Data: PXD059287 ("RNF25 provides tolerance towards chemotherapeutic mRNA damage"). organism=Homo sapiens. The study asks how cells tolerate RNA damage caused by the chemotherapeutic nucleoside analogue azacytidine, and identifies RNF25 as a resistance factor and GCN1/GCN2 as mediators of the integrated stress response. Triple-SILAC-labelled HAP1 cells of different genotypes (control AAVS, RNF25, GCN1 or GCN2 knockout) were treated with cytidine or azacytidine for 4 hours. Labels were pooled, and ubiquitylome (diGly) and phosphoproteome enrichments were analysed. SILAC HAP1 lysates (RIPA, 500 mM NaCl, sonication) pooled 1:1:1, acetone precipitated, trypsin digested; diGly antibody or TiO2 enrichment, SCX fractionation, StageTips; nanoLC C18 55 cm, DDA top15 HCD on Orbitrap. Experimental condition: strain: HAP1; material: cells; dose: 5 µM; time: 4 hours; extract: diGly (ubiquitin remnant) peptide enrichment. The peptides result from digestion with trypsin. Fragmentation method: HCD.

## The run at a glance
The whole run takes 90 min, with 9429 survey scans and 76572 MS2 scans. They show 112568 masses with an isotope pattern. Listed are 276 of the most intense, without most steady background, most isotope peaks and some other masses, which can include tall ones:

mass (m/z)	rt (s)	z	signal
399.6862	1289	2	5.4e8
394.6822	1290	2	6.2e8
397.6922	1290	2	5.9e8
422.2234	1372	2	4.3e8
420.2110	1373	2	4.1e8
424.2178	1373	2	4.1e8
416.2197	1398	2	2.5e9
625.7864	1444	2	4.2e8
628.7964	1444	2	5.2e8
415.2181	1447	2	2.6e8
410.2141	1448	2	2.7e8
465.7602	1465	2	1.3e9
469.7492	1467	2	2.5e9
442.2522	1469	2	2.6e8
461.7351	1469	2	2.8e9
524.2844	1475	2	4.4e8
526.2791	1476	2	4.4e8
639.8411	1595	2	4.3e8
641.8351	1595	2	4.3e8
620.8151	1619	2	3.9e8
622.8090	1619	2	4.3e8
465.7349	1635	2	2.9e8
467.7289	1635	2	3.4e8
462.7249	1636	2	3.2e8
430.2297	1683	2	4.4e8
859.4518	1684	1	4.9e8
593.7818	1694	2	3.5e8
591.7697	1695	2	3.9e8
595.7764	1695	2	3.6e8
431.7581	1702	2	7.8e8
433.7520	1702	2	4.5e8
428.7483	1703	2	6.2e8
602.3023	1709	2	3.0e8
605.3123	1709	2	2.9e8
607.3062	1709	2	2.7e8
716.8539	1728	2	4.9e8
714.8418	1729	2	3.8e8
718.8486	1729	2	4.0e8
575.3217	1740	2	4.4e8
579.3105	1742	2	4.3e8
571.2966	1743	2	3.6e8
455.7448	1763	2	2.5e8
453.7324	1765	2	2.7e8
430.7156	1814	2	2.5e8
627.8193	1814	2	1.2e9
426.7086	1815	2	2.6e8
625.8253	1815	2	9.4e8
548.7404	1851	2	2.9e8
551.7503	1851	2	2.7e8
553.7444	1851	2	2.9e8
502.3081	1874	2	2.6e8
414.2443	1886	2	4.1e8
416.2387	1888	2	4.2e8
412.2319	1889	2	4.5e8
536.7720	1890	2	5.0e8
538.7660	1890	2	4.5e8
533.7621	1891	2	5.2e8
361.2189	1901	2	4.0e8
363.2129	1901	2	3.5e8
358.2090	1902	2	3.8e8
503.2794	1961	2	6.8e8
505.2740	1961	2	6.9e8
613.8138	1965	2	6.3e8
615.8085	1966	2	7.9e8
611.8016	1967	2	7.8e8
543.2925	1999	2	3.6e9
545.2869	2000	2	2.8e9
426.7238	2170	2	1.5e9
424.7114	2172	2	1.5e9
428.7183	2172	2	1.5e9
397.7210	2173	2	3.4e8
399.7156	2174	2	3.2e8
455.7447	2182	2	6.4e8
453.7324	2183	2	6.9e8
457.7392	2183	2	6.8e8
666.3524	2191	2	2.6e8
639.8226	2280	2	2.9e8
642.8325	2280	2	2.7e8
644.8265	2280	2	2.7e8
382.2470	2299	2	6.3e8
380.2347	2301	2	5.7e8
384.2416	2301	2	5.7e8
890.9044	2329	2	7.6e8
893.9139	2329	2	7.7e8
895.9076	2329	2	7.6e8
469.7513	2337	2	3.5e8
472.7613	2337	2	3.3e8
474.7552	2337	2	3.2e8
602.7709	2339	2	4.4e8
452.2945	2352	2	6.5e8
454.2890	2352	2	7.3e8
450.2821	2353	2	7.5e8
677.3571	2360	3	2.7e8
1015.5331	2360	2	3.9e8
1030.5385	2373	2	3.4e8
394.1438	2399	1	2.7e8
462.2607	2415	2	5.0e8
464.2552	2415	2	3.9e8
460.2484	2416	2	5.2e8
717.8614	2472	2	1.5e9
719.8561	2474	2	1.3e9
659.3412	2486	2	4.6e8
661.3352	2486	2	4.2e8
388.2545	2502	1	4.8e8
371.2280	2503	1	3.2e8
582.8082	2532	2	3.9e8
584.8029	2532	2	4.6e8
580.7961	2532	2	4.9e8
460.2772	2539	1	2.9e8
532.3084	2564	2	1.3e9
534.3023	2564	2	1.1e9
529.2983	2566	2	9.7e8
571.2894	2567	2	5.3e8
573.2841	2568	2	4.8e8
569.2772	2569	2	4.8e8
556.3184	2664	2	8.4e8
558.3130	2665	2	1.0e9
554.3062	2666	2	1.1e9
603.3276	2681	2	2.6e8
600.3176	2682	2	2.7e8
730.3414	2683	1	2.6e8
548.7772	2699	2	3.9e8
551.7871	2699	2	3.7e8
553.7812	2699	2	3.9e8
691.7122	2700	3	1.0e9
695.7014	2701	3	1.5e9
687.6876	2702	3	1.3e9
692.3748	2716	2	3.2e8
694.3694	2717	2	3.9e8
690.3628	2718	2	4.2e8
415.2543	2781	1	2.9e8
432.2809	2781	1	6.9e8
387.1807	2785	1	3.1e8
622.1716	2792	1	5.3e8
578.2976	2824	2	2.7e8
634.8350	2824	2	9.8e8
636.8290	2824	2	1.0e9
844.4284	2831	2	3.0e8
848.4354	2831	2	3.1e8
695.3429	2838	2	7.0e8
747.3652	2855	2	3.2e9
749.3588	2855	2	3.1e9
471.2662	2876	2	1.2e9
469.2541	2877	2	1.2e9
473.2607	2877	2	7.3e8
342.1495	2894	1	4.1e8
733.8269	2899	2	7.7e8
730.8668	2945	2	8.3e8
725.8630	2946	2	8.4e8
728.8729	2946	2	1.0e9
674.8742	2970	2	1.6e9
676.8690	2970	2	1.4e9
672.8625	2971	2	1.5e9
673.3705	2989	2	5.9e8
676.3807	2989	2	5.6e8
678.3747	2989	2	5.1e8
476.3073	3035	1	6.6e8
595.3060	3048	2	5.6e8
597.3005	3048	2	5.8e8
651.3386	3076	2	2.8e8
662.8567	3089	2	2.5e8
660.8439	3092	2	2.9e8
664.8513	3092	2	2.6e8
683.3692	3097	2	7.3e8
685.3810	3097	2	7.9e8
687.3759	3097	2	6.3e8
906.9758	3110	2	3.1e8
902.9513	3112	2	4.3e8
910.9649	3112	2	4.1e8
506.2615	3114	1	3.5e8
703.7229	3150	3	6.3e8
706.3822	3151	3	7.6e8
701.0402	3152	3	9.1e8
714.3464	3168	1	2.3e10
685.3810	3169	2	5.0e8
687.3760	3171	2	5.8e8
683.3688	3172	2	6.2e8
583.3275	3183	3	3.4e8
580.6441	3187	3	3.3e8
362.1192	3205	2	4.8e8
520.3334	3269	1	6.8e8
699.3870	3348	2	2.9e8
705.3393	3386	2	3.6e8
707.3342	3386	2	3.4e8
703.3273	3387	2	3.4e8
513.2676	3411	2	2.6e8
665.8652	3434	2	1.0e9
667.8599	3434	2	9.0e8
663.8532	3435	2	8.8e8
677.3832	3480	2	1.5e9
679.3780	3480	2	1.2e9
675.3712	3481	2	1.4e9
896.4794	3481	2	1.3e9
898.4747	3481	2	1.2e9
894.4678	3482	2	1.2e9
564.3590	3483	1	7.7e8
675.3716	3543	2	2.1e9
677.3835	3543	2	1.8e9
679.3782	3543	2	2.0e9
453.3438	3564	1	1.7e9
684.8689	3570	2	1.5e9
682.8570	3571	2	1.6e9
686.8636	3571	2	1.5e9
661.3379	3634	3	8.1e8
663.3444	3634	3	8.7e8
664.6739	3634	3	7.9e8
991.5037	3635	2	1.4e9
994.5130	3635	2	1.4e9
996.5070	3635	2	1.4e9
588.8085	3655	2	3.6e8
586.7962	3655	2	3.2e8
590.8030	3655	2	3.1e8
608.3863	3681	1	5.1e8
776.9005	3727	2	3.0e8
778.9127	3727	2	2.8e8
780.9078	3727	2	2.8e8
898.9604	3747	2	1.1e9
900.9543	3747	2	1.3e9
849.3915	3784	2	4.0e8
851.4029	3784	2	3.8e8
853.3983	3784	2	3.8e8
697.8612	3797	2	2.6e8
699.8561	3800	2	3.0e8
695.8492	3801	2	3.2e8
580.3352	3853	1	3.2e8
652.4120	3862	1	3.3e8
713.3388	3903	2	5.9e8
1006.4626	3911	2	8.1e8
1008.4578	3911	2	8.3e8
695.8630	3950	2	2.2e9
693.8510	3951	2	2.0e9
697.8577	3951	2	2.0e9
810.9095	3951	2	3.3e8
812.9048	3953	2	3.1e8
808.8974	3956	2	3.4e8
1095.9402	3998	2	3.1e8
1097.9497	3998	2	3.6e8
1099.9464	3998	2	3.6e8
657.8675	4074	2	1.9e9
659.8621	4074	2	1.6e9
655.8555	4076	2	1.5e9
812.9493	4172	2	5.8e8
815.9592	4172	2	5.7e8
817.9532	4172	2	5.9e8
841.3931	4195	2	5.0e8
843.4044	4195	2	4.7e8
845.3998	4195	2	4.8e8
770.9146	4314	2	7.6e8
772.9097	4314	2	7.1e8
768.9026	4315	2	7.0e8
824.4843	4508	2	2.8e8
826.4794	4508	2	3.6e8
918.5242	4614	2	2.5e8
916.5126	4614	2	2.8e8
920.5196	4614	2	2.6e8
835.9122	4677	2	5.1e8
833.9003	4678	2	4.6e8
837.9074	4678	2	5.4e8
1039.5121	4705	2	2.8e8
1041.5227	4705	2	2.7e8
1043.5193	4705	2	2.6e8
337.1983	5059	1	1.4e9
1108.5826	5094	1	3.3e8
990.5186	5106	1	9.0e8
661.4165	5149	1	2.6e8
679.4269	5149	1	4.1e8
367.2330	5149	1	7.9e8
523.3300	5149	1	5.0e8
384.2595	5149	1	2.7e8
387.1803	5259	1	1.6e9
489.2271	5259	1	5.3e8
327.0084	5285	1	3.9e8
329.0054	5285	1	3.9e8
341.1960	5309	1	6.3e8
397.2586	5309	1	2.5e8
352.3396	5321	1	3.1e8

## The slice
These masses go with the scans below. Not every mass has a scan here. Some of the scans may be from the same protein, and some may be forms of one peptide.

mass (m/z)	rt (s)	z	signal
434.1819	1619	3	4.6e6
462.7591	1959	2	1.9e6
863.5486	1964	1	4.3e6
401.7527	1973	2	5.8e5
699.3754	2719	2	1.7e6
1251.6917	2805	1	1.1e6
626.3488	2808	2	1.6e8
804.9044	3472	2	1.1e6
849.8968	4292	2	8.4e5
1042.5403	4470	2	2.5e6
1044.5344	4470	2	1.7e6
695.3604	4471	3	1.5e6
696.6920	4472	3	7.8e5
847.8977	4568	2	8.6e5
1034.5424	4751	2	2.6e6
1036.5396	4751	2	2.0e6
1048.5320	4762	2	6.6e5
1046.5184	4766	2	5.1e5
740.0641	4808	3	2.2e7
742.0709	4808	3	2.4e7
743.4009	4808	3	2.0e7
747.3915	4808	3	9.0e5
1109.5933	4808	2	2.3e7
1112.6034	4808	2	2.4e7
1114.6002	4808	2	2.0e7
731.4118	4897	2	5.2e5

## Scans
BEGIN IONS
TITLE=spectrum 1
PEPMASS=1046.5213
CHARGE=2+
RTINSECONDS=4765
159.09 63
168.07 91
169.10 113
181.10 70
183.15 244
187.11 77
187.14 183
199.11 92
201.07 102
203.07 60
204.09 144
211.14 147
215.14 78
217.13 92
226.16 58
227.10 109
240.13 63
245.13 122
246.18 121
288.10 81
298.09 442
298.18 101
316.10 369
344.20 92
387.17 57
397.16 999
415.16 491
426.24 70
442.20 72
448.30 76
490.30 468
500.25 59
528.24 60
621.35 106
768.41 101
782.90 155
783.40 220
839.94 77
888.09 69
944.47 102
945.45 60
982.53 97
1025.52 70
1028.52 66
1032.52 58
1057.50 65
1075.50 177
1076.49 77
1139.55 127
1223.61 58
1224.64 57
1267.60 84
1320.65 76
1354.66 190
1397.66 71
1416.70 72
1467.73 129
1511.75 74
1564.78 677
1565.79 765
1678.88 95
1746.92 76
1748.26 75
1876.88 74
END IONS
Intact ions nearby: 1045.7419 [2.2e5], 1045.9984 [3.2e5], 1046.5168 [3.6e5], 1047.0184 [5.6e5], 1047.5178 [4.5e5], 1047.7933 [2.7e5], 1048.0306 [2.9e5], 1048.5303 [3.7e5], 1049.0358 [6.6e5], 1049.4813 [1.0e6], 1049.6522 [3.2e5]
Best match: C[+125.0477]SVLPLSQNQEFMPFVK, fairly confident, 90%
From: Glycine--tRNA ligase (GARS1, P41250)
Peak annotations:
y2 246.18
y4 490.30
y5 621.35
y6 768.41
y8 1025.52
y9 1139.55
y10 1267.60
y11 1354.66
y12 1467.73
y13 1564.78
y13++ 782.90
b2 316.10
b3 415.16
b4 528.24
b2-H2O 298.09
b3-H2O 397.16
a1 201.07
a2 288.10
a3 387.17
a4 500.25
SV-H2O internal 169.10
LP-CO internal 183.15
SV internal 187.11
LP internal 211.14
PF-CO internal 217.13
PF internal 245.13
PLS internal 298.18
PFV internal 344.20
PLSQ internal 426.24
y13++ isotope 783.40
y13 isotope 1565.79

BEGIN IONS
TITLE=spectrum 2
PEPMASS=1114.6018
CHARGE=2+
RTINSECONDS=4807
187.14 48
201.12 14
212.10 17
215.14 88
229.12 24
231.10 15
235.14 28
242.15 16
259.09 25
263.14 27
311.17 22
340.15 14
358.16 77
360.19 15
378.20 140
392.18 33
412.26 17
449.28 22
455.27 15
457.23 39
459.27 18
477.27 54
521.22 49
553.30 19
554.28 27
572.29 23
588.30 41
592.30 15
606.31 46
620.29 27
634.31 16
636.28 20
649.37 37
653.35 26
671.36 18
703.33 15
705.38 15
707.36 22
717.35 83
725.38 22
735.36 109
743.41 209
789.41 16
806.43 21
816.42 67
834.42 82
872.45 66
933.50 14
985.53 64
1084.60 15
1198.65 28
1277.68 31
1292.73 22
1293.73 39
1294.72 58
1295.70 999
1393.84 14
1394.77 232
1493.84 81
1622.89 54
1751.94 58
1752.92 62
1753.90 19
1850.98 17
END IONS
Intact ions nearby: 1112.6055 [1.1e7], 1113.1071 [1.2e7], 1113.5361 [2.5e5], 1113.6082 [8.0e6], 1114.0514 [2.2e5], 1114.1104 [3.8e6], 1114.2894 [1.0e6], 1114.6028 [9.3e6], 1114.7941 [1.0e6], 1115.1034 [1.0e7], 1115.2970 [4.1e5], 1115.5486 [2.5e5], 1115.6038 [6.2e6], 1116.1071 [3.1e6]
Best match: TLYVEEVVPNVIEPSFGLGR[Label:13C(6)15N(4)], confident, 99%
From: Glycine--tRNA ligase (GARS1, P41250)
Peak annotations:
y2 242.15
y7 743.41
y8 872.45
y9 985.53
y10 1084.60
y11 1198.65
y12 1295.70
y13 1394.77
y14 1493.84
y15 1622.89
y17 1850.98
b2 215.14
b3 378.20
b4 477.27
b5 606.31
b6 735.36
b7 834.42
b8 933.50
y12-H2O 1277.68
b3-H2O 360.19
b5-H2O 588.30
b6-H2O 717.35
b7-H2O 816.42
a2 187.14
a4 449.28
a6 707.36
a7 806.43
VE-CO internal 201.12
PN internal 212.10
VE internal 229.12
EE-CO internal 231.10
YV-CO internal 235.14
EE internal 259.09
YV internal 263.14
VPN internal 311.17
VEE internal 358.16
YVE internal 392.18
VEEV internal 457.23
YVEE internal 521.22

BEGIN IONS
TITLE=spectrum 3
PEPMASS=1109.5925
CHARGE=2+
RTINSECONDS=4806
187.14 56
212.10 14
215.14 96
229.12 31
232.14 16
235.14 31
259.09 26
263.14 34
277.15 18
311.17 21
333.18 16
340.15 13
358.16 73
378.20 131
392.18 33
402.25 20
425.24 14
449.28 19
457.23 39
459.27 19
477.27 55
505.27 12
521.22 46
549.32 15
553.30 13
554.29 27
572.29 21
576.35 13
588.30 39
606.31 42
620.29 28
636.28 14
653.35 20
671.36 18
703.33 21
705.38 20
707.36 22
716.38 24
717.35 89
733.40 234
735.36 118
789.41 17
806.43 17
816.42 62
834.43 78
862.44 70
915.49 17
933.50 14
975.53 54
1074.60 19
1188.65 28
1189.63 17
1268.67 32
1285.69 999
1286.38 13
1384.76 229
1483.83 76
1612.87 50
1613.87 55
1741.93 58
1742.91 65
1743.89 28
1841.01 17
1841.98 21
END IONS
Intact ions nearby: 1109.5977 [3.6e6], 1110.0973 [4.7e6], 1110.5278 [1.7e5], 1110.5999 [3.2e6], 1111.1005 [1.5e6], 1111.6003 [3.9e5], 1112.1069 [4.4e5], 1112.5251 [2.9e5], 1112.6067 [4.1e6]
Compared with scan 2, the neutral mass is about 10.02 Da lighter. Shared peaks include that scan's b2, b3, b4, b5, b6, b7 and b8. Moved by the same mass: that scan's y7 to 733.40, y8 to 862.44, y9 to 975.53, y10 to 1074.60, y11 to 1188.65.
Best match: TLYVEEVVPNVIEPSFGLGR, confident, 99%
From: Glycine--tRNA ligase (GARS1, P41250)
Peak annotations:
y2 232.14
y4 402.25
y5 549.32
y7 733.40
y8 862.44
y9 975.53
y10 1074.60
y11 1188.65
y12 1285.69
y13 1384.76
y14 1483.83
y15 1612.87
y16 1741.93
b2 215.14
b3 378.20
b4 477.27
b5 606.31
b6 735.36
b7 834.43
b8 933.50
y7-NH3 716.38
y12-NH3 1268.67
b5-H2O 588.30
b6-H2O 717.35
b7-H2O 816.42
b8-H2O 915.49
a2 187.14
a4 449.28
a6 707.36
a7 806.43
PN internal 212.10
VE internal 229.12
YV-CO internal 235.14
EE internal 259.09
YV internal 263.14
LY internal 277.15
VPN internal 311.17
VEE-H2O internal 340.15
VEE internal 358.16
YVE internal 392.18
EVVP internal 425.24
VEEV internal 457.23
LYVE internal 505.27
YVEE internal 521.22
PNVIE internal 553.30
y15 isotope 1613.87

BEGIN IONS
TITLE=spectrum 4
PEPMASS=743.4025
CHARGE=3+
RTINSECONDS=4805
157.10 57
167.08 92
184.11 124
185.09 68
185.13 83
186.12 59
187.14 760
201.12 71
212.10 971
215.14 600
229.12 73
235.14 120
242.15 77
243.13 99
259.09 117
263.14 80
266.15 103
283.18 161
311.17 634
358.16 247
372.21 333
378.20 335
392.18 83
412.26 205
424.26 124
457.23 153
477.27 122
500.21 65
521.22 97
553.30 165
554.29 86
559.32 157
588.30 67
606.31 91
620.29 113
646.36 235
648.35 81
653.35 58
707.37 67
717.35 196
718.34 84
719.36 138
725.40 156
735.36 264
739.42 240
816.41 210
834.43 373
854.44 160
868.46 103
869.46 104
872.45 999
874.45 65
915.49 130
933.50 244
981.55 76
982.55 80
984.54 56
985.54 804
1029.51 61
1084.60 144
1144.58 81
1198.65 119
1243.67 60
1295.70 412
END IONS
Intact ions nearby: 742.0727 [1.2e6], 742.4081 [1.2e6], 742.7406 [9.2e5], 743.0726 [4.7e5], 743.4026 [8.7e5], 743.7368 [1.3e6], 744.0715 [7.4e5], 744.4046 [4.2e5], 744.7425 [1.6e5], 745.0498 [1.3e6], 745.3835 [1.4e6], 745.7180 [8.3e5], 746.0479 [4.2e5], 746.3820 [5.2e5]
Same neutral mass as scan 2, at another charge and at about the same time. Recurring here: that scan's b7, b8, y2, y8, y9, y10, y11 and y12.
Best match: TLYVEEVVPNVIEPSFGLGR[Label:13C(6)15N(4)], confident, 99%
From: Glycine--tRNA ligase (GARS1, P41250)
Peak annotations:
y1 185.13
y2 242.15
y4 412.26
y5 559.32
y6 646.36
y7++ 372.21
y8 872.45
y9 985.54
y10 1084.60
y11 1198.65
y12 1295.70
y12++ 648.35
b2 215.14
b3 378.20
b4 477.27
b5 606.31
b6 735.36
b7 834.43
b8 933.50
b10 1144.58
y7-H2O 725.40
y8-H2O 854.44
b5-H2O 588.30
b6-H2O 717.35
b7-H2O 816.41
b8-H2O 915.49
a2 187.14
PS-CO internal 157.10
PS-H2O internal 167.08
PN-CO internal 184.11
PS internal 185.09
VE-CO internal 201.12
PN internal 212.10
VE internal 229.12
YV-CO internal 235.14
IE internal 243.13
EE internal 259.09
YV internal 263.14
VPN internal 311.17
VEE internal 358.16
YVE internal 392.18
PNVI internal 424.26
VEEV internal 457.23
YVEE internal 521.22
PNVIE internal 553.30

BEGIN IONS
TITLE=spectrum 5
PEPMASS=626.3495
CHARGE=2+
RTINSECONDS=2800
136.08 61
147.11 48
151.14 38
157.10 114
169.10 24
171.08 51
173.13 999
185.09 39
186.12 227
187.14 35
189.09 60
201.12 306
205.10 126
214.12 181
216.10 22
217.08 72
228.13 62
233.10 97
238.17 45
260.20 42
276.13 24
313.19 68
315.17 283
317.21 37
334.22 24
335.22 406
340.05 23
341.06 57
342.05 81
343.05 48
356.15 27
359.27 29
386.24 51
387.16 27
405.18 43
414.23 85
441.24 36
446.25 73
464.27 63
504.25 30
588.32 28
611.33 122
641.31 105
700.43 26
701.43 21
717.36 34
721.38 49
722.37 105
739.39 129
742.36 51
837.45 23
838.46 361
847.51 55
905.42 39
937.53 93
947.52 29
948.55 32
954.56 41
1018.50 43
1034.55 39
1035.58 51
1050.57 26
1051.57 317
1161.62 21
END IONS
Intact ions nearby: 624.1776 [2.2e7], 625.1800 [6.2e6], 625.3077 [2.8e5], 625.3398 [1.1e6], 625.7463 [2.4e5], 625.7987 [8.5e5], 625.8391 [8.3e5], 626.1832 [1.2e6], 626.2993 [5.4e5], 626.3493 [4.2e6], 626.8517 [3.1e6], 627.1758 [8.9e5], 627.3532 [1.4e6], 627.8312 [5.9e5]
Best match: TVNVVQFEPSK[Label:2H(4)], confident, 99%
From: Glycine--tRNA ligase (GARS1, P41250)
Peak annotations:
y1 151.14
y2 238.17
y3 335.22
y4 464.27
y5 611.33
y6 739.39
y7 838.46
y8 937.53
y9 1051.57
b2 201.12
b3 315.17
b4 414.23
y3-H2O 317.21
y4-H2O 446.25
y6-H2O 721.38
y6-NH3 722.37
y9-NH3 1034.55
a2 173.13
a4 386.24
PS-CO internal 157.10
PS internal 185.09
VN-CO internal 186.12
VN internal 214.12
VQ internal 228.13
QF internal 276.13
VNV internal 313.19
QFE internal 405.18
NVVQ internal 441.24
VQFE internal 504.25

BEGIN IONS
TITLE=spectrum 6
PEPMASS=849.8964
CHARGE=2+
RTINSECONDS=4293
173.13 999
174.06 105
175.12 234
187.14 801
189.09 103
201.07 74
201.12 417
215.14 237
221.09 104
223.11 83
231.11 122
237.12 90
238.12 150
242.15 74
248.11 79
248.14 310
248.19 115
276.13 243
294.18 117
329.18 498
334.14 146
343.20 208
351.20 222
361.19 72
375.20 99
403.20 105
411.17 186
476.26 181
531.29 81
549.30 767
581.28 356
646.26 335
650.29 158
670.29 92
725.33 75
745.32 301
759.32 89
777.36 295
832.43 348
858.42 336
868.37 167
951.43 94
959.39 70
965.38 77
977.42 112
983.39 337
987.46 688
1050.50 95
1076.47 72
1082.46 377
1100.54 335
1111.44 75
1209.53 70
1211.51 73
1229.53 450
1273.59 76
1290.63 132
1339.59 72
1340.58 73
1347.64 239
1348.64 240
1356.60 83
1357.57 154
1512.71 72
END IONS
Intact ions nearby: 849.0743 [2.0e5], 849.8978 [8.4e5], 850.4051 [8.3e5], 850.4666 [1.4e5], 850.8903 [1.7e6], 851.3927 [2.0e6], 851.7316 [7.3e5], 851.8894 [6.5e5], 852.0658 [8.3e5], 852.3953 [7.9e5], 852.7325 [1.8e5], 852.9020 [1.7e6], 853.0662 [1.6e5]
Best match: TSYGW[+3.9949]IEIVGC[+125.0477]ADR, tentative, 40%
From: Glycine--tRNA ligase (GARS1, P41250), if the peptide is right
Peak annotations:
y1 175.12
y3 361.19
y5 646.26
y6 745.32
y7 858.42
y8 987.46
y9 1100.54
y10 1290.63
y11 1347.64
b2 189.09
y10-NH3 1273.59
b3-H2O 334.14
YGW[+3.9949] internal 411.17
y11 isotope 1348.64

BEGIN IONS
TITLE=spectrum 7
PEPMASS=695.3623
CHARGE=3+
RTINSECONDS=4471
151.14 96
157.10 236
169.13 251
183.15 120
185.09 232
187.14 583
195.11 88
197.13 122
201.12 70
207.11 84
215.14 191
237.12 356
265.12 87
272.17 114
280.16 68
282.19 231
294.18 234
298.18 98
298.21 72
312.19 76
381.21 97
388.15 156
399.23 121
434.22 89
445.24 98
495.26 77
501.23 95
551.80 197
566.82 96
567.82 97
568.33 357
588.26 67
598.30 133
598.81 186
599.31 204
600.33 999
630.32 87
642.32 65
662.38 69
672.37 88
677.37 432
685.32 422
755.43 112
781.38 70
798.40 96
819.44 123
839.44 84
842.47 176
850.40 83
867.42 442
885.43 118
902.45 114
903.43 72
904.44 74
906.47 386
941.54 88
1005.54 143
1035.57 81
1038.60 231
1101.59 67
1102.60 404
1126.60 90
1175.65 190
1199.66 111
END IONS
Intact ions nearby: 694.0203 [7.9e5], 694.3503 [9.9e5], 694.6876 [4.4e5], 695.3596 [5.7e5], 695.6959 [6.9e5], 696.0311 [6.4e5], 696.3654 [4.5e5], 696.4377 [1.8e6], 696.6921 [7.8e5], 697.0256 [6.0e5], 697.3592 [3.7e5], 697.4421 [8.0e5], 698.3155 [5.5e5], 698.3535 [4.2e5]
Best match: SPITGNDLSPPVSFNLM[Oxidation]FK[Label:2H(4)], confident, 99%
From: Glycine--tRNA ligase (GARS1, P41250)
Peak annotations:
y1 151.14
y2 298.21
y3 445.24
y5 672.37
y6 819.44
y7 906.47
y8 1005.54
y9 1102.60
y9++ 551.80
y10 1199.66
y10++ 600.33
b2 185.09
b3 298.18
b4 399.23
b7 685.32
b8 798.40
b9 885.43
y7-CH4SO 842.47
y8-CH4SO 941.54
y9-CH4SO 1038.60
y10-CH4SO++ 568.33
b3-H2O 280.16
b4-H2O 381.21
b8-NH3 781.38
b9-H2O 867.42
a2 157.10
PV-CO internal 169.13
IT-CO internal 187.14
PP internal 195.11
PV internal 197.13
LS internal 201.12
IT internal 215.14
PPV internal 294.18
PIT internal 312.19
TGND internal 388.15
PPVSFN internal 642.32

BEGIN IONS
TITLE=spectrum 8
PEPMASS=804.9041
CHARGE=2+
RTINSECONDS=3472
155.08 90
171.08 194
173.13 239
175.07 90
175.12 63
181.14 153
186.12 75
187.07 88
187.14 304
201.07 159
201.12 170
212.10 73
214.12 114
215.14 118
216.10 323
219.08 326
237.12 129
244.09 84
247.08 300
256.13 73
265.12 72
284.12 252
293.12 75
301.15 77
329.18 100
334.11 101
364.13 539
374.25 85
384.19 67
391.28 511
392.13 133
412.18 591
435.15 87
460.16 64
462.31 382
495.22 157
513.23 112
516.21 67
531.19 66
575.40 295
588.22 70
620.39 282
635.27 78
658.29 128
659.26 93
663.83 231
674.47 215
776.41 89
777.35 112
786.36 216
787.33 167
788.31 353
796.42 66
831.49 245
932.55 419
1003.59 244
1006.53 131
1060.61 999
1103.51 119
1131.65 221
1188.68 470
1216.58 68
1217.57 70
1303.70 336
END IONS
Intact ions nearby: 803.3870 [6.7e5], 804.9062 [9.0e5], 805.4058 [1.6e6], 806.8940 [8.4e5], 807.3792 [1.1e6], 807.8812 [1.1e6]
Best match: SSMDGAGAEEVLAPLR[Label:13C(6)], confident, 99%
From: Glycine--tRNA ligase (GARS1, P41250)
Peak annotations:
y1 181.14
y3 391.28
y4 462.31
y5 575.40
y6 674.47
y8 932.55
y9 1003.59
y10 1060.61
y11 1131.65
y12 1188.68
y13 1303.70
b2 175.07
y3-NH3 374.25
b6-H2O 531.19
DGA internal 244.09
SMD internal 334.11

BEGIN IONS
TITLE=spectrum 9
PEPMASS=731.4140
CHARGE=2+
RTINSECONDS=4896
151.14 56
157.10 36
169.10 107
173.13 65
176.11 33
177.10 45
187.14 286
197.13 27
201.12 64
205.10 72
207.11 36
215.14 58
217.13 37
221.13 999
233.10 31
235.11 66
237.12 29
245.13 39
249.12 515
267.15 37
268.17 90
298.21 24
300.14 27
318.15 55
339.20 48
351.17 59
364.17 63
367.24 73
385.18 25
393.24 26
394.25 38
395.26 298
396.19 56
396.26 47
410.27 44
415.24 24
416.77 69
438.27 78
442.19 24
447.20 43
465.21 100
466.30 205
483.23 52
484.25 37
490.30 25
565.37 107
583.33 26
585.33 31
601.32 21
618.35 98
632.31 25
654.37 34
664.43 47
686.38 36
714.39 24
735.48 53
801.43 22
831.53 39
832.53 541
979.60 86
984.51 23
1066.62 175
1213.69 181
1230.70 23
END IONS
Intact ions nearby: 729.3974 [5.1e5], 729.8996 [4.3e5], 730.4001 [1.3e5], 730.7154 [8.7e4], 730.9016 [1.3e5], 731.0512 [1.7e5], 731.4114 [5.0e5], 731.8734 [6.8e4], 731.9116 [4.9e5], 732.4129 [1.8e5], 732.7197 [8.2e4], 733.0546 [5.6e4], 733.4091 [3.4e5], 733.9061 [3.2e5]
Best match: TFFSFPAVVAPFK[Label:2H(4)], fairly confident, 90%
From: Glycine--tRNA ligase (GARS1, P41250)
Peak annotations:
y1 151.14
y2 298.21
y3 395.26
y4 466.30
y5 565.37
y6 664.43
y7 735.48
y8 832.53
y8++ 416.77
y9 979.60
y9++ 490.30
y10 1066.62
y11 1213.69
b2 249.12
b3 396.19
b4 483.23
b4-H2O 465.21
a2 221.13
PA internal 169.10
FS-CO internal 207.11
FP-CO internal 217.13
FS internal 235.11
FP internal 245.13
PAV internal 268.17
PAVV internal 367.24
FPAV internal 415.24
PAVVA internal 438.27

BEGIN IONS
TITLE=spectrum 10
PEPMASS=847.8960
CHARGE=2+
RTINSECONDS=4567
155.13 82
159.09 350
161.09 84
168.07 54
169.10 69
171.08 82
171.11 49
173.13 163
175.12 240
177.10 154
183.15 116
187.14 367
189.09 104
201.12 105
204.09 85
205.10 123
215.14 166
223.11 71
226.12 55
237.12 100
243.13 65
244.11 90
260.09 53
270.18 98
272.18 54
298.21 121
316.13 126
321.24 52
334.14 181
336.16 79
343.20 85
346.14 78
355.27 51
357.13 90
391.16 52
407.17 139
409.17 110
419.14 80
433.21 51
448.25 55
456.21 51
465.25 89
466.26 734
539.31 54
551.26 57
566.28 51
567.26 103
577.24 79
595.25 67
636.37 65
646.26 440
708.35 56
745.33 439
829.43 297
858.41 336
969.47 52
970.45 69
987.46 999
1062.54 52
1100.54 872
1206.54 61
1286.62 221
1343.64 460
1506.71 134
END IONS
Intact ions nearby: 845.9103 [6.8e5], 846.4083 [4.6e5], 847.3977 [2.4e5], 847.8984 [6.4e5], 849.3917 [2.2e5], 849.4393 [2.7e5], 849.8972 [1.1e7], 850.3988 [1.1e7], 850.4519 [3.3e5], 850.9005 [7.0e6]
Best match: TSYGWIEIVGC[+125.0477]ADR, fairly confident, 90%
From: Glycine--tRNA ligase (GARS1, P41250)
Peak annotations:
y1 175.12
y5 646.26
y6 745.33
y7 858.41
y8 987.46
y9 1100.54
y10 1286.62
y11 1343.64
y12 1506.71
b2 189.09
b4 409.17
b5 595.25
b6 708.35
b2-H2O 171.08
b3-H2O 334.14
b4-H2O 391.16
b5-H2O 577.24
a2 161.09
IE-CO internal 215.14
IE internal 243.13
GW internal 244.11
IVG internal 270.18
GC[+125.0477]A internal 357.13
YGW internal 407.17
Imm-W 159.09

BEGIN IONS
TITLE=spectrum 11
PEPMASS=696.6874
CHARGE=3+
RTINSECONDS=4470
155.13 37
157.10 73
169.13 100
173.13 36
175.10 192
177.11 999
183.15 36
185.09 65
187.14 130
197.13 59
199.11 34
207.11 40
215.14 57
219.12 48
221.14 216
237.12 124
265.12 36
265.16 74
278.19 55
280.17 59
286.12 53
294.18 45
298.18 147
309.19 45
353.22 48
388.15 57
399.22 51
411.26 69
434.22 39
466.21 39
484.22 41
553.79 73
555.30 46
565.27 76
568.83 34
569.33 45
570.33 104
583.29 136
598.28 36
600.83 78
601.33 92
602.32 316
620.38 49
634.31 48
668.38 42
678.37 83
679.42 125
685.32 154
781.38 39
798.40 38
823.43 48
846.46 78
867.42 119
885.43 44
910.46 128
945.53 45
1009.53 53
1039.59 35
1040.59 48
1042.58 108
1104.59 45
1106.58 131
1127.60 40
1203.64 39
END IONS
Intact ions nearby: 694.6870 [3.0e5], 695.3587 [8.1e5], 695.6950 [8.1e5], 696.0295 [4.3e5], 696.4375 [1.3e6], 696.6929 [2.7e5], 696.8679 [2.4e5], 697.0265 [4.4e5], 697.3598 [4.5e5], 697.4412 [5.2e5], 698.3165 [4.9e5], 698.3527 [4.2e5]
Relative to scan 7, this peptide measures about 3.98 Da heavier. The peaks in common include scan 7's b2, b3, b7, b8 and b9. Moved by the same mass, divided by the ion's charge: scan 7's y6 to 823.43, y7 to 910.46, y8 to 1009.53, y9 to 1106.58, y9++ to 553.79.
Best match: SPITGNDLSPPVSFNLM[Oxidation]FK[Label:13C(6)15N(2)], confident, 99%
From: Glycine--tRNA ligase (GARS1, P41250)
Peak annotations:
y1 155.13
y6 823.43
y7 910.46
y8 1009.53
y9 1106.58
y9++ 553.79
y10 1203.64
y10++ 602.32
b2 185.09
b3 298.18
b7 685.32
b8 798.40
b9 885.43
y7-CH4SO 846.46
y8-CH4SO 945.53
y9-CH4SO 1042.58
b3-H2O 280.17
b8-NH3 781.38
b9-H2O 867.42
a2 157.10
PPV internal 294.18
TGND internal 388.15
PITGND internal 598.28

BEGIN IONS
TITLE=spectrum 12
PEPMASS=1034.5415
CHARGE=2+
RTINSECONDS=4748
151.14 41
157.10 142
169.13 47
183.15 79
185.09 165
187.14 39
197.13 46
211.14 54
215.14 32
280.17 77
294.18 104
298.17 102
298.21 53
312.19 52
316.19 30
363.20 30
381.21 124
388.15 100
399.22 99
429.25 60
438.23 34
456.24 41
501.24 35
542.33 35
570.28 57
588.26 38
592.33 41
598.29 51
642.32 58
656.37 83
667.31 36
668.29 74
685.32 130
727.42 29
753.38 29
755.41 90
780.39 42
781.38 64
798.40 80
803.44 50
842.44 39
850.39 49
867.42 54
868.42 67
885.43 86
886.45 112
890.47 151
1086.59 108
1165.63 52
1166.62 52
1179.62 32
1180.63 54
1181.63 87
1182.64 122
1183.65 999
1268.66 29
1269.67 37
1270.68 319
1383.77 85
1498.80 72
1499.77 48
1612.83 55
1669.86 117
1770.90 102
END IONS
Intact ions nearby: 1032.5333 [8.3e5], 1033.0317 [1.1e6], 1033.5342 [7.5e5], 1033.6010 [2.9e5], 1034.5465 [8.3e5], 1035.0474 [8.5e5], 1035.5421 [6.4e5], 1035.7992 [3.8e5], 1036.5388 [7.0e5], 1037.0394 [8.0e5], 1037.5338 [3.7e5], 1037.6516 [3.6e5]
Compared with scan 7, this peptide measures about 16.00 Da lighter. The peaks in common include that scan's b2, b3, b4, b7, b8, b9, y1 and y2. Shifted by that mass: that scan's y3 to 429.25, y5 to 656.37, y6 to 803.44, y7 to 890.47, y9 to 1086.59.
Best match: SPITGNDLSPPVSFNLMFK[Label:2H(4)], confident, 99%
From: Glycine--tRNA ligase (GARS1, P41250)
Peak annotations:
y1 151.14
y2 298.21
y3 429.25
y4 542.33
y5 656.37
y6 803.44
y7 890.47
y9 1086.59
y10 1183.65
y10++ 592.33
y11 1270.68
y12 1383.77
y13 1498.80
y14 1612.83
y15 1669.86
b2 185.09
b3 298.17
b4 399.22
b5 456.24
b7 685.32
b8 798.40
b9 885.43
y10-H2O 1165.63
y10-NH3 1166.62
b3-H2O 280.17
b4-H2O 381.21
b5-H2O 438.23
b7-H2O 667.31
b7-NH3 668.29
b8-H2O 780.39
b8-NH3 781.38
b9-H2O 867.42
b9-NH3 868.42
a2 157.10
PV-CO internal 169.13
PI-CO internal 183.15
IT-CO internal 187.14
PV internal 197.13
PI internal 211.14
IT internal 215.14
PPV internal 294.18
PIT internal 312.19
TGND internal 388.15
PITGND internal 598.29
PPVSFN internal 642.32

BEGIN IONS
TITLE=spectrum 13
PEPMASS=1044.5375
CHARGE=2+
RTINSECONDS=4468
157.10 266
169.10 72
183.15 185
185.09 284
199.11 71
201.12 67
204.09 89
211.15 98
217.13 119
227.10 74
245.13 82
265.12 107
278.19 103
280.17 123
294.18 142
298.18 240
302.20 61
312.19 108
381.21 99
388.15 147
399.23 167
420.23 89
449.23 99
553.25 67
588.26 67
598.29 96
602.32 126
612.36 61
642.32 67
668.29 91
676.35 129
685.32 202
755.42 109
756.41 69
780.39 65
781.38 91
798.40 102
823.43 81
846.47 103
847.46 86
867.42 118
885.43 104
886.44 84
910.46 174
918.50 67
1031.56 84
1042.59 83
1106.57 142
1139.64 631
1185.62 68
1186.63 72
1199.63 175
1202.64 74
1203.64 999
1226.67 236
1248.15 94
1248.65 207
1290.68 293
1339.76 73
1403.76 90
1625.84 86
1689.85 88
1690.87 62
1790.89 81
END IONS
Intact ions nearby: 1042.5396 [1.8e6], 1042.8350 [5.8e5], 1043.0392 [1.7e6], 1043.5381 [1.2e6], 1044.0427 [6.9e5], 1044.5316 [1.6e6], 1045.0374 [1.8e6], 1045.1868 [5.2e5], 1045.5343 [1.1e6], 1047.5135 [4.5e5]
Same neutral mass as scan 11, in a different charge state and at about the same time. Shared peaks include that scan's b7, b8, b9, y6, y7, y9, y10 and y10++.
Best match: SPITGNDLSPPVSFNLM[Oxidation]FK[Label:13C(6)15N(2)], confident, 99%
From: Glycine--tRNA ligase (GARS1, P41250)
Peak annotations:
y2 302.20
y3 449.23
y5 676.35
y6 823.43
y7 910.46
y9 1106.57
y10 1203.64
y10++ 602.32
y11 1290.68
y12 1403.76
y15 1689.85
y16 1790.89
b2 185.09
b3 298.18
b4 399.23
b7 685.32
b8 798.40
b9 885.43
y5-CH4SO 612.36
y7-CH4SO 846.47
y9-CH4SO 1042.59
y10-CH4SO 1139.64
y10-H2O 1185.62
y11-CH4SO 1226.67
y12-CH4SO 1339.76
y15-CH4SO 1625.84
b3-H2O 280.17
b4-H2O 381.21
b7-NH3 668.29
b8-H2O 780.39
b8-NH3 781.38
b9-H2O 867.42
a2 157.10
PI-CO internal 183.15
LS internal 201.12
PI internal 211.15
PPV internal 294.18
PIT internal 312.19
TGND internal 388.15
PITGND internal 598.29
PPVSFN internal 642.32
y10-H2O isotope 1186.63

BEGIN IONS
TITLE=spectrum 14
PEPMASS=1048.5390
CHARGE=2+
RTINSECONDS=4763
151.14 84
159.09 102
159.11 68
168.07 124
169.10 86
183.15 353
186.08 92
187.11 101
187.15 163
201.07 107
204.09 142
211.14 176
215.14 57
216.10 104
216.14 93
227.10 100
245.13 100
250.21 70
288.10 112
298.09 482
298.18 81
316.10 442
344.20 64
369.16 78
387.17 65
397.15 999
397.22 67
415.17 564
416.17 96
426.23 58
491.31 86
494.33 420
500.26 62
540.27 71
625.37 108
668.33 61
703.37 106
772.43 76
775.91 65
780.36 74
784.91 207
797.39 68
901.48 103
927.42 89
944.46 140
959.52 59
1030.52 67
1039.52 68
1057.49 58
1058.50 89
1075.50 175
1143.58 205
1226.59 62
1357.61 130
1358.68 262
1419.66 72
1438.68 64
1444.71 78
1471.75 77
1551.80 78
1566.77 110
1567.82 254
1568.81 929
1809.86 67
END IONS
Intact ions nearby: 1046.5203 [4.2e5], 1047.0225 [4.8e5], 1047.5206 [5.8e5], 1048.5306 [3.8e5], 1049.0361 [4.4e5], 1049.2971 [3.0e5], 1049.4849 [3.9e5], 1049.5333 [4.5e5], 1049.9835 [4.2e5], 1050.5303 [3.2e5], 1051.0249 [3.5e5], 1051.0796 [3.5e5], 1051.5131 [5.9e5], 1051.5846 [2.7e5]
Relative to scan 1, the neutral mass is about 4.04 Da heavier. Recurring here: that scan's b2 and b3. Moved by the same mass: scan 1's y4 to 494.33, y5 to 625.37, y6 to 772.43, y9 to 1143.58, y11 to 1358.68.
Best match: C[+125.0477]SVLPLSQNQEFMPFVK[+4.0251], fairly confident, 90%
From: Glycine--tRNA ligase (GARS1, P41250)
Peak annotations:
y1 151.14
y2 250.21
y4 494.33
y5 625.37
y6 772.43
y7 901.48
y9 1143.58
y11 1358.68
y12 1471.75
y13 1568.81
y13++ 784.91
b2 316.10
b3 415.17
y13-NH3 1551.80
y13-H2O++ 775.91
b2-H2O 298.09
b3-H2O 397.15
a1 201.07
a2 288.10
a3 387.17
prec-H2O++ 1039.52
SV-CO internal 159.11
SV-H2O internal 169.10
LP-CO internal 183.15
SV internal 187.11
LP internal 211.14
SQ internal 216.10
PF internal 245.13
PLS internal 298.18
PFV internal 344.20
PLSQNQ internal 668.33

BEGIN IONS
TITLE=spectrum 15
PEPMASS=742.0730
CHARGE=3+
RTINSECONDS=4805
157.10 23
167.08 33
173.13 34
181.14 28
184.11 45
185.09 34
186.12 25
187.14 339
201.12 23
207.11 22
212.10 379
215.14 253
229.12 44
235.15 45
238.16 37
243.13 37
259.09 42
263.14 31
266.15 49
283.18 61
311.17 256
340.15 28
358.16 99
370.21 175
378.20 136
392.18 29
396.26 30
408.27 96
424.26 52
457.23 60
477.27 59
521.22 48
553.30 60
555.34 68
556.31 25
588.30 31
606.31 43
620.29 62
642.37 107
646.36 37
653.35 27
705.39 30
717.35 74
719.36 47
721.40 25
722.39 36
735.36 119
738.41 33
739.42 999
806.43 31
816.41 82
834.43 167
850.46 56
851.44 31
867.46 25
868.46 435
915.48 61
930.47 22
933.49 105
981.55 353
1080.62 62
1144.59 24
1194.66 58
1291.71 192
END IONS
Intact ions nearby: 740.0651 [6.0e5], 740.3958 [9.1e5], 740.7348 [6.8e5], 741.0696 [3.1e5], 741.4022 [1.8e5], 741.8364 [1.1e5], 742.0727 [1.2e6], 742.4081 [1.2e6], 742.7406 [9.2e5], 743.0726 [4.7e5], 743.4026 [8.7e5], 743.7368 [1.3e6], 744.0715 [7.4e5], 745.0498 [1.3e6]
Against scan 3, the neutral mass is about 6.03 Da heavier. Shared peaks include that scan's b2, b3, b4, b5, b6, b7 and b8. Shifted by that mass: scan 3's y2 to 238.16, y4 to 408.27, y5 to 555.34, y7 to 739.42, y8 to 868.46.
Best match: TLYVEEVVPNVIEPSFGLGR[Label:13C(6)], confident, 99%
From: Glycine--tRNA ligase (GARS1, P41250)
Peak annotations:
y1 181.14
y2 238.16
y4 408.27
y5 555.34
y6 642.37
y7 739.42
y7++ 370.21
y8 868.46
y9 981.55
y10 1080.62
y11 1194.66
y12 1291.71
y12++ 646.36
b2 215.14
b3 378.20
b4 477.27
b5 606.31
b6 735.36
b7 834.43
b8 933.49
b10 1144.59
y7-NH3 722.39
y8-H2O 850.46
y8-NH3 851.44
b5-H2O 588.30
b6-H2O 717.35
b7-H2O 816.41
b8-H2O 915.48
a2 187.14
a7 806.43
PS-CO internal 157.10
PS-H2O internal 167.08
PN-CO internal 184.11
PS internal 185.09
VE-CO internal 201.12
PN internal 212.10
VE internal 229.12
YV-CO internal 235.15
IE internal 243.13
EE internal 259.09
YV internal 263.14
VPN internal 311.17
VEE-H2O internal 340.15
VEE internal 358.16
YVE internal 392.18
PNVI internal 424.26
VEEV internal 457.23
YVEE internal 521.22
PNVIE internal 553.30

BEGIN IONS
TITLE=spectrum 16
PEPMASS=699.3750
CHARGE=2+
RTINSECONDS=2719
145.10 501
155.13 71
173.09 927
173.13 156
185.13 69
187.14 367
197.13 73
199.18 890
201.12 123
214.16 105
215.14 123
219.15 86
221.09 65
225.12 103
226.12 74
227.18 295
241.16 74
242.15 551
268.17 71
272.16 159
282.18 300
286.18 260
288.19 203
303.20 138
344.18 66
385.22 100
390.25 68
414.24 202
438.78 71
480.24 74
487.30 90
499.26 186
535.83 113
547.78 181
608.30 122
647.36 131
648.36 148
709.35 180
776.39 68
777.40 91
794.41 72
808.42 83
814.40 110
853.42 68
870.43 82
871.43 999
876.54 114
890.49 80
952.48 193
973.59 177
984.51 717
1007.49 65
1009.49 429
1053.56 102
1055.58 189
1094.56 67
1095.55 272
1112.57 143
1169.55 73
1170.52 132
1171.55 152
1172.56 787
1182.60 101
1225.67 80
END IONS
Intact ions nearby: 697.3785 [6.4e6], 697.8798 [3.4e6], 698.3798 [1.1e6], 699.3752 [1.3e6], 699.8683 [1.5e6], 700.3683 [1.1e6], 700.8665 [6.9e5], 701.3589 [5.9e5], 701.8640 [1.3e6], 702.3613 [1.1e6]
Best match: TALQIGDSLNTEK[Label:13C(6)15N(2)], confident, 99%
From: Deformed epidermal autoregulatory factor 1 homolog (DEAF1, O75398)
Peak annotations:
y1 155.13
y3 385.22
y4 499.26
y7 814.40
y8 871.43
y9 984.51
y10 1112.57
y11 1225.67
b2 173.09
b3 286.18
b4 414.24
y8-H2O 853.42
y10-H2O 1094.56
y10-NH3 1095.55
y10-H2O++ 547.78
b3-H2O 268.17
a2 145.10

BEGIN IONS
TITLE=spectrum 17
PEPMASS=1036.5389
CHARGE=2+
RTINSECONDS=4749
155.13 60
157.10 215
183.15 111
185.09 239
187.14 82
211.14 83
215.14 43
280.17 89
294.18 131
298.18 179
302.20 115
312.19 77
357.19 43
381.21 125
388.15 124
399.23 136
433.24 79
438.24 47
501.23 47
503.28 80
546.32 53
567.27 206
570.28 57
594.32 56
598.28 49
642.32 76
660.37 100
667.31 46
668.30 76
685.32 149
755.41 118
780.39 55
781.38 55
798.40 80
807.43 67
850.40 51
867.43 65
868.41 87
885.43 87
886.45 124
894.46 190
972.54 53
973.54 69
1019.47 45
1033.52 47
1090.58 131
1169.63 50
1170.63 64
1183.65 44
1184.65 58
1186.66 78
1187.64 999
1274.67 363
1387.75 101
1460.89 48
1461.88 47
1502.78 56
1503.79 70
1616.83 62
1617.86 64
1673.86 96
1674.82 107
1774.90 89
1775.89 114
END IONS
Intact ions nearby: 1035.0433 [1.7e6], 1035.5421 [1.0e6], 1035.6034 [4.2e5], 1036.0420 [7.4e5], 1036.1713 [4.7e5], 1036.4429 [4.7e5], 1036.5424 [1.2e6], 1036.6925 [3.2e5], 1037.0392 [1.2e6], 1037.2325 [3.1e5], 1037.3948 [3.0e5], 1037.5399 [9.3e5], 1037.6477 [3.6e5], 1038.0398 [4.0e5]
Compared with scan 11, the neutral mass is about 15.98 Da lighter. Recurring here: that scan's b2, b3, b7, b8, b9 and y1. Moved by the same mass, divided by the ion's charge: scan 11's y6 to 807.43, y10 to 1187.64, y10++ to 594.32.
Best match: SPITGNDLSPPVSFNLMFK[Label:13C(6)15N(2)], confident, 99%
From: Glycine--tRNA ligase (GARS1, P41250)
Peak annotations:
y1 155.13
y2 302.20
y3 433.24
y4 546.32
y5 660.37
y6 807.43
y7 894.46
y9 1090.58
y10 1187.64
y10++ 594.32
y11 1274.67
y12 1387.75
y13 1502.78
y14 1616.83
y15 1673.86
y16 1774.90
b2 185.09
b3 298.18
b4 399.23
b7 685.32
b8 798.40
b9 885.43
y10-H2O 1169.63
y10-NH3 1170.63
b3-H2O 280.17
b4-H2O 381.21
b5-H2O 438.24
b7-H2O 667.31
b7-NH3 668.30
b8-H2O 780.39
b8-NH3 781.38
b9-H2O 867.43
b9-NH3 868.41
a2 157.10
PI-CO internal 183.15
IT-CO internal 187.14
PI internal 211.14
IT internal 215.14
PPV internal 294.18
PIT internal 312.19
TGND internal 388.15
PITGND internal 598.28
PPVSFN internal 642.32
y13 isotope 1503.79

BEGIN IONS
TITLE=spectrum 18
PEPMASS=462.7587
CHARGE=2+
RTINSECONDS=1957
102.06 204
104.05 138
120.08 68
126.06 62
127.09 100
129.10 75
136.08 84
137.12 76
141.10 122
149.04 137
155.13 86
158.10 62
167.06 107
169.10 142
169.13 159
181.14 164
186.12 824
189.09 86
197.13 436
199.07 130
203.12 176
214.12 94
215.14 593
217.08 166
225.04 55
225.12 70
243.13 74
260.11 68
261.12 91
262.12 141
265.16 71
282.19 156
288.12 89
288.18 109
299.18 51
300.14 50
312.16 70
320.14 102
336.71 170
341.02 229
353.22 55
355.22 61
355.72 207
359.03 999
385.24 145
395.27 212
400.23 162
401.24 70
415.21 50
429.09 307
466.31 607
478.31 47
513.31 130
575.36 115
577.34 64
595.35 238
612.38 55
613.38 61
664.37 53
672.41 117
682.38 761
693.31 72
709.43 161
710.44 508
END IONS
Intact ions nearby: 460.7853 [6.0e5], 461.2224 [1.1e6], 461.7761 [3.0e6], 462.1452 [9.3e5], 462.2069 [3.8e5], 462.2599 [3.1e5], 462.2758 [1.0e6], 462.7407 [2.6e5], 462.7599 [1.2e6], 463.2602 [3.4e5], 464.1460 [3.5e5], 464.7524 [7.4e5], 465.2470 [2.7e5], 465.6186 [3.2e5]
Best match: ELSEALTR[Label:13C(6)], confident, 99%
From: Glycine--tRNA ligase (GARS1, P41250)
Peak annotations:
y1 181.14
y2 282.19
y3 395.27
y4 466.31
y5 595.35
y6 682.38
b2 243.13
y2-NH3 265.16
y5-H2O 577.34
y6-H2O 664.37
b2-H2O 225.12
b3-H2O 312.16
a1 102.06
a2 215.14
SEA internal 288.12

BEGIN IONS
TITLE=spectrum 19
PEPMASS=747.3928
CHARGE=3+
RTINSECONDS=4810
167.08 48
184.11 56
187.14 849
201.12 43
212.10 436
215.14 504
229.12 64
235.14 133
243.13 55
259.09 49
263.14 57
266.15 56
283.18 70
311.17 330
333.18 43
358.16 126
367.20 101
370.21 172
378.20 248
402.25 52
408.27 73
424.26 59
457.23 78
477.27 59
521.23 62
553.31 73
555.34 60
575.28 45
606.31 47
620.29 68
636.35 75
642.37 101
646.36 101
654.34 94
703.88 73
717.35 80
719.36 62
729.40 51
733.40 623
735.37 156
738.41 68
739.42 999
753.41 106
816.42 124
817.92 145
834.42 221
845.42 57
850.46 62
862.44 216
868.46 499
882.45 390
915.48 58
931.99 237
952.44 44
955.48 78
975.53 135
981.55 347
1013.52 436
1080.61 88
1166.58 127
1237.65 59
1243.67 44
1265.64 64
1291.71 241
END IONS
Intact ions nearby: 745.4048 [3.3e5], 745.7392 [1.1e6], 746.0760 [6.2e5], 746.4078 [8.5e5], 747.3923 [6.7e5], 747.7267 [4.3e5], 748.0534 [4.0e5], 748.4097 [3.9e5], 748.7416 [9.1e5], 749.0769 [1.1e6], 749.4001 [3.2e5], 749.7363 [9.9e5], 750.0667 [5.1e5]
Best match: unidentified

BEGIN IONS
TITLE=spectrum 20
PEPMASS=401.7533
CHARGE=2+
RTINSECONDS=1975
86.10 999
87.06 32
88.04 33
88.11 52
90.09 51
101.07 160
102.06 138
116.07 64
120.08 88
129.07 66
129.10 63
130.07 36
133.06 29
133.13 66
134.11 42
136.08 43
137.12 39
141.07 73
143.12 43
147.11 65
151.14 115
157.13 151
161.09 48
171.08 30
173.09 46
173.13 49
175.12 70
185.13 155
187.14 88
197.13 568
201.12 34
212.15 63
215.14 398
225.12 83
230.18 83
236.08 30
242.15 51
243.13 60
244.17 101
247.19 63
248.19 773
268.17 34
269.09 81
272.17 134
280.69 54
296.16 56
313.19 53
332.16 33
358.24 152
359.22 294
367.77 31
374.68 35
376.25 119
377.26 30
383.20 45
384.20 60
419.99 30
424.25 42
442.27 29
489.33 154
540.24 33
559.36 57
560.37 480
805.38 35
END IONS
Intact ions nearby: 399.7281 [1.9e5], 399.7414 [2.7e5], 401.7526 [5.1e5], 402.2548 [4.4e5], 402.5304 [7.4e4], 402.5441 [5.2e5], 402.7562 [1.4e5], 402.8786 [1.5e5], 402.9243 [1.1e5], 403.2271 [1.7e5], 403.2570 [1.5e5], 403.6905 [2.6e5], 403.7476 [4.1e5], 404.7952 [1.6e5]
Best match: ELALQPK[Label:2H(4)], confident, 99%
From: Glycine--tRNA ligase (GARS1, P41250)
Peak annotations:
y1 151.14
y2 248.19
y3 376.25
y4 489.33
y5 560.37
y5++ 280.69
b2 243.13
y1-H2O 133.13
y1-NH3 134.11
y2-H2O 230.18
y3-H2O 358.24
y3-NH3 359.22
y5-NH3++ 272.17
b2-H2O 225.12
b3-H2O 296.16
a1 102.06
a2 215.14
LA-CO internal 157.13
LA internal 185.13
LQ internal 242.15
ALQ internal 313.19
Imm-L/I 86.10
Imm-Q 101.07

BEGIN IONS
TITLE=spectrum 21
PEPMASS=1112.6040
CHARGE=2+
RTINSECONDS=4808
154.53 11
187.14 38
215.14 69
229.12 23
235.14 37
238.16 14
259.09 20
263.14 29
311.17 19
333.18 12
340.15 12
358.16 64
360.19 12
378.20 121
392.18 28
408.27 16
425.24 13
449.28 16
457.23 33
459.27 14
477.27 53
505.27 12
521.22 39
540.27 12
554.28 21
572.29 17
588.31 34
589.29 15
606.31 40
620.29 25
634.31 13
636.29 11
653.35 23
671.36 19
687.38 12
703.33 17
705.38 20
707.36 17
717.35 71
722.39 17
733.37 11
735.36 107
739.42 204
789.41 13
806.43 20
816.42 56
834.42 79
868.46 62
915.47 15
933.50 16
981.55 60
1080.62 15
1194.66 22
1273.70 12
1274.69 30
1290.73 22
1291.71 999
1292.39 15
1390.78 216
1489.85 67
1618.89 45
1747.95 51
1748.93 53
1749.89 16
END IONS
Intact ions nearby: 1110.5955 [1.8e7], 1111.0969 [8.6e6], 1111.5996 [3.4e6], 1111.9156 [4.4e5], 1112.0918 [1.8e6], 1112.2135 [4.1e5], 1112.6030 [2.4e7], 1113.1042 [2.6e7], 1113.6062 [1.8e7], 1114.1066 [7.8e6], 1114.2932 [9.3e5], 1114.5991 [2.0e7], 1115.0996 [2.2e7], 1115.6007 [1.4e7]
The same neutral mass as scan 15, in a different charge state and at about the same time. Recurring here: that scan's y2, y4, y7, y8, y9, y10, y11 and y12.
Best match: TLYVEEVVPNVIEPSFGLGR[Label:13C(6)], confident, 99%
From: Glycine--tRNA ligase (GARS1, P41250)
Peak annotations:
y2 238.16
y4 408.27
y7 739.42
y8 868.46
y9 981.55
y10 1080.62
y11 1194.66
y12 1291.71
y13 1390.78
y14 1489.85
y15 1618.89
b2 215.14
b3 378.20
b4 477.27
b5 606.31
b6 735.36
b7 834.42
b8 933.50
y7-NH3 722.39
y12-H2O 1273.70
y12-NH3 1274.69
y13-NH3++ 687.38
b3-H2O 360.19
b5-H2O 588.31
b6-H2O 717.35
b7-H2O 816.42
a2 187.14
a4 449.28
a6 707.36
a7 806.43
VE internal 229.12
YV-CO internal 235.14
EE internal 259.09
YV internal 263.14
VPN internal 311.17
VEE-H2O internal 340.15
VEE internal 358.16
YVE internal 392.18
EVVP internal 425.24
VEEV internal 457.23
LYVE internal 505.27
YVEE internal 521.22

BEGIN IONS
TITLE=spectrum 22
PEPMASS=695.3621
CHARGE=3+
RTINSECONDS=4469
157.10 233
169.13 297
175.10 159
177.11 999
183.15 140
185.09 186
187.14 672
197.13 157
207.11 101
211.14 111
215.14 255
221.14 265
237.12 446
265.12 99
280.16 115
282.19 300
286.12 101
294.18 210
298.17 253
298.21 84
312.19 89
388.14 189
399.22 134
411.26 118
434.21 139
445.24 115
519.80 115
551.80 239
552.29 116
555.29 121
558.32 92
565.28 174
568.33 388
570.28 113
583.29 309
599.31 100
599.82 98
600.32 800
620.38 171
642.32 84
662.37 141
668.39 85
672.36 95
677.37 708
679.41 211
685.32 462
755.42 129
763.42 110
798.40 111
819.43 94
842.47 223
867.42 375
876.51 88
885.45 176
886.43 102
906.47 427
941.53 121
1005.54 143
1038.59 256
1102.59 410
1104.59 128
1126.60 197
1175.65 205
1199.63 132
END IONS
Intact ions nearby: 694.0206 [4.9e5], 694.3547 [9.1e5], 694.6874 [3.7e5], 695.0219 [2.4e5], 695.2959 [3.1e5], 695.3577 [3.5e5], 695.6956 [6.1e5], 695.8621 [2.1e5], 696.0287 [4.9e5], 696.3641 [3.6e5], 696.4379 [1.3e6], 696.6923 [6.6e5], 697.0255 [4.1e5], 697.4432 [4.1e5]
Same precursor as scan 7 and at about the same time. The peaks in common include that scan's y3, y5, y6, y7, y8, y9, y9++ and y10++.
Best match: SPITGNDLSPPVSFNLM[Oxidation]FK[Label:2H(4)], confident, 99%
From: Glycine--tRNA ligase (GARS1, P41250)
Peak annotations:
y2 298.21
y3 445.24
y4 558.32
y5 672.36
y6 819.43
y7 906.47
y8 1005.54
y9 1102.59
y9++ 551.80
y10 1199.63
y10++ 600.32
b2 185.09
b3 298.17
b4 399.22
b6 570.28
b7 685.32
b8 798.40
b9 885.45
y7-CH4SO 842.47
y9-CH4SO 1038.59
y9-CH4SO++ 519.80
y10-CH4SO++ 568.33
b3-H2O 280.16
b9-H2O 867.42
a2 157.10
PPV internal 294.18
PIT internal 312.19
TGND internal 388.14
PPVSFN internal 642.32

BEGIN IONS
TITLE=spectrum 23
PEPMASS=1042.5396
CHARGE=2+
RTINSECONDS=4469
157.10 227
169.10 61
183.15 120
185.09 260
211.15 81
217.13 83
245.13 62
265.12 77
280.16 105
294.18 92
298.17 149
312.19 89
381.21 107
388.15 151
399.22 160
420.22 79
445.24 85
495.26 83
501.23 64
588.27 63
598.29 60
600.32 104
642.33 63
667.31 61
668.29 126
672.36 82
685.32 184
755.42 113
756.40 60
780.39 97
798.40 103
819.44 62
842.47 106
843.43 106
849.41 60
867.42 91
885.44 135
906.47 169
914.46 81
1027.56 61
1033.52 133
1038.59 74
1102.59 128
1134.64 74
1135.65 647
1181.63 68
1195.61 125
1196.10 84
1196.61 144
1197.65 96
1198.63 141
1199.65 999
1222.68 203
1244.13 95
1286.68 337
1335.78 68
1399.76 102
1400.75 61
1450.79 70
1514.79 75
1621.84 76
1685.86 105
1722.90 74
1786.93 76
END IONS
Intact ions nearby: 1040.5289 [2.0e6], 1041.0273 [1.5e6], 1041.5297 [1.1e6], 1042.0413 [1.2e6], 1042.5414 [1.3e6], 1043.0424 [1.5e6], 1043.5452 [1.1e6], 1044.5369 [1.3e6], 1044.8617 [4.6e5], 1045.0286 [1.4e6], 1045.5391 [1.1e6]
The same neutral mass as scan 22, in a different charge state and at about the same time. Shared peaks include scan 22's b9, y3, y5, y6, y7, y9, y10 and y10++.
Best match: SPITGNDLSPPVSFNLM[Oxidation]FK[Label:2H(4)], confident, 99%
From: Glycine--tRNA ligase (GARS1, P41250)
Peak annotations:
y3 445.24
y5 672.36
y6 819.44
y7 906.47
y9 1102.59
y10 1199.65
y10++ 600.32
y11 1286.68
y12 1399.76
y13 1514.79
y15 1685.86
y15++ 843.43
b2 185.09
b3 298.17
b4 399.22
b7 685.32
b8 798.40
b9 885.44
y7-CH4SO 842.47
y9-CH4SO 1038.59
y10-CH4SO 1135.65
y10-H2O 1181.63
y11-CH4SO 1222.68
y13-CH4SO 1450.79
y16-CH4SO 1722.90
b3-H2O 280.16
b4-H2O 381.21
b7-H2O 667.31
b7-NH3 668.29
b8-H2O 780.39
b9-H2O 867.42
b16-H2O 1621.84
a2 157.10
prec-H2O++ 1033.52
PI-CO internal 183.15
PI internal 211.15
PPV internal 294.18
PIT internal 312.19
TGND internal 388.15
PPVSFN internal 642.33

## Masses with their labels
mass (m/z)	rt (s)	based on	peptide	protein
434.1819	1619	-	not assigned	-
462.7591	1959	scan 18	ELSEALTR[Label:13C(6)]	GARS1
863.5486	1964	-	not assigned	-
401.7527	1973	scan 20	ELALQPK[Label:2H(4)]	GARS1
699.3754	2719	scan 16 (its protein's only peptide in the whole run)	TALQIGDSLNTEK[Label:13C(6)15N(2)]	DEAF1 (rests on one peptide)
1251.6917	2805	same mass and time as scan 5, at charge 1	TVNVVQFEPSK[Label:2H(4)]	GARS1
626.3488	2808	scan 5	TVNVVQFEPSK[Label:2H(4)]	GARS1
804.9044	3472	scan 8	SSMDGAGAEEVLAPLR[Label:13C(6)]	GARS1
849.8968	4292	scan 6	TSYGW[+3.9949]IEIVGC[+125.0477]ADR (only a guess)	GARS1, if the peptide is right
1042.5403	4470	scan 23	SPITGNDLSPPVSFNLM[Oxidation]FK[Label:2H(4)]	GARS1
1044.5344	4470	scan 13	SPITGNDLSPPVSFNLM[Oxidation]FK[Label:13C(6)15N(2)]	GARS1
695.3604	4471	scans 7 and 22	SPITGNDLSPPVSFNLM[Oxidation]FK[Label:2H(4)]	GARS1
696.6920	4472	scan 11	SPITGNDLSPPVSFNLM[Oxidation]FK[Label:13C(6)15N(2)]	GARS1
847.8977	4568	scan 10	TSYGWIEIVGC[+125.0477]ADR	GARS1
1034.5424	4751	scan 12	SPITGNDLSPPVSFNLMFK[Label:2H(4)]	GARS1
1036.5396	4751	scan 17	SPITGNDLSPPVSFNLMFK[Label:13C(6)15N(2)]	GARS1
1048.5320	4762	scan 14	C[+125.0477]SVLPLSQNQEFMPFVK[+4.0251]	GARS1
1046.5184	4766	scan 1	C[+125.0477]SVLPLSQNQEFMPFVK	GARS1
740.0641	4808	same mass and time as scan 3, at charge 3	TLYVEEVVPNVIEPSFGLGR	GARS1
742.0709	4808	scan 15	TLYVEEVVPNVIEPSFGLGR[Label:13C(6)]	GARS1
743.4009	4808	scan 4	TLYVEEVVPNVIEPSFGLGR[Label:13C(6)15N(4)]	GARS1
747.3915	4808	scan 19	not assigned	-
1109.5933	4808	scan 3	TLYVEEVVPNVIEPSFGLGR	GARS1
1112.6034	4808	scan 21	TLYVEEVVPNVIEPSFGLGR[Label:13C(6)]	GARS1
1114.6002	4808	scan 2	TLYVEEVVPNVIEPSFGLGR[Label:13C(6)15N(4)]	GARS1
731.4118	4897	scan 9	TFFSFPAVVAPFK[Label:2H(4)]	GARS1

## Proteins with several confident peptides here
- Scans 1, 2, 3, 4, 5, 7, 8, 9, 10, 11, 12, 13, 14, 15, 17, 18, 20, 21, 22 and 23: 9 peptides of Glycine--tRNA ligase (GARS1, P41250). These scans cover residues 53-68, 109-115, 265-283, 451-464, 491-501, 564-583 and 603-640 of its 739 residues. Scan 6 may belong here too.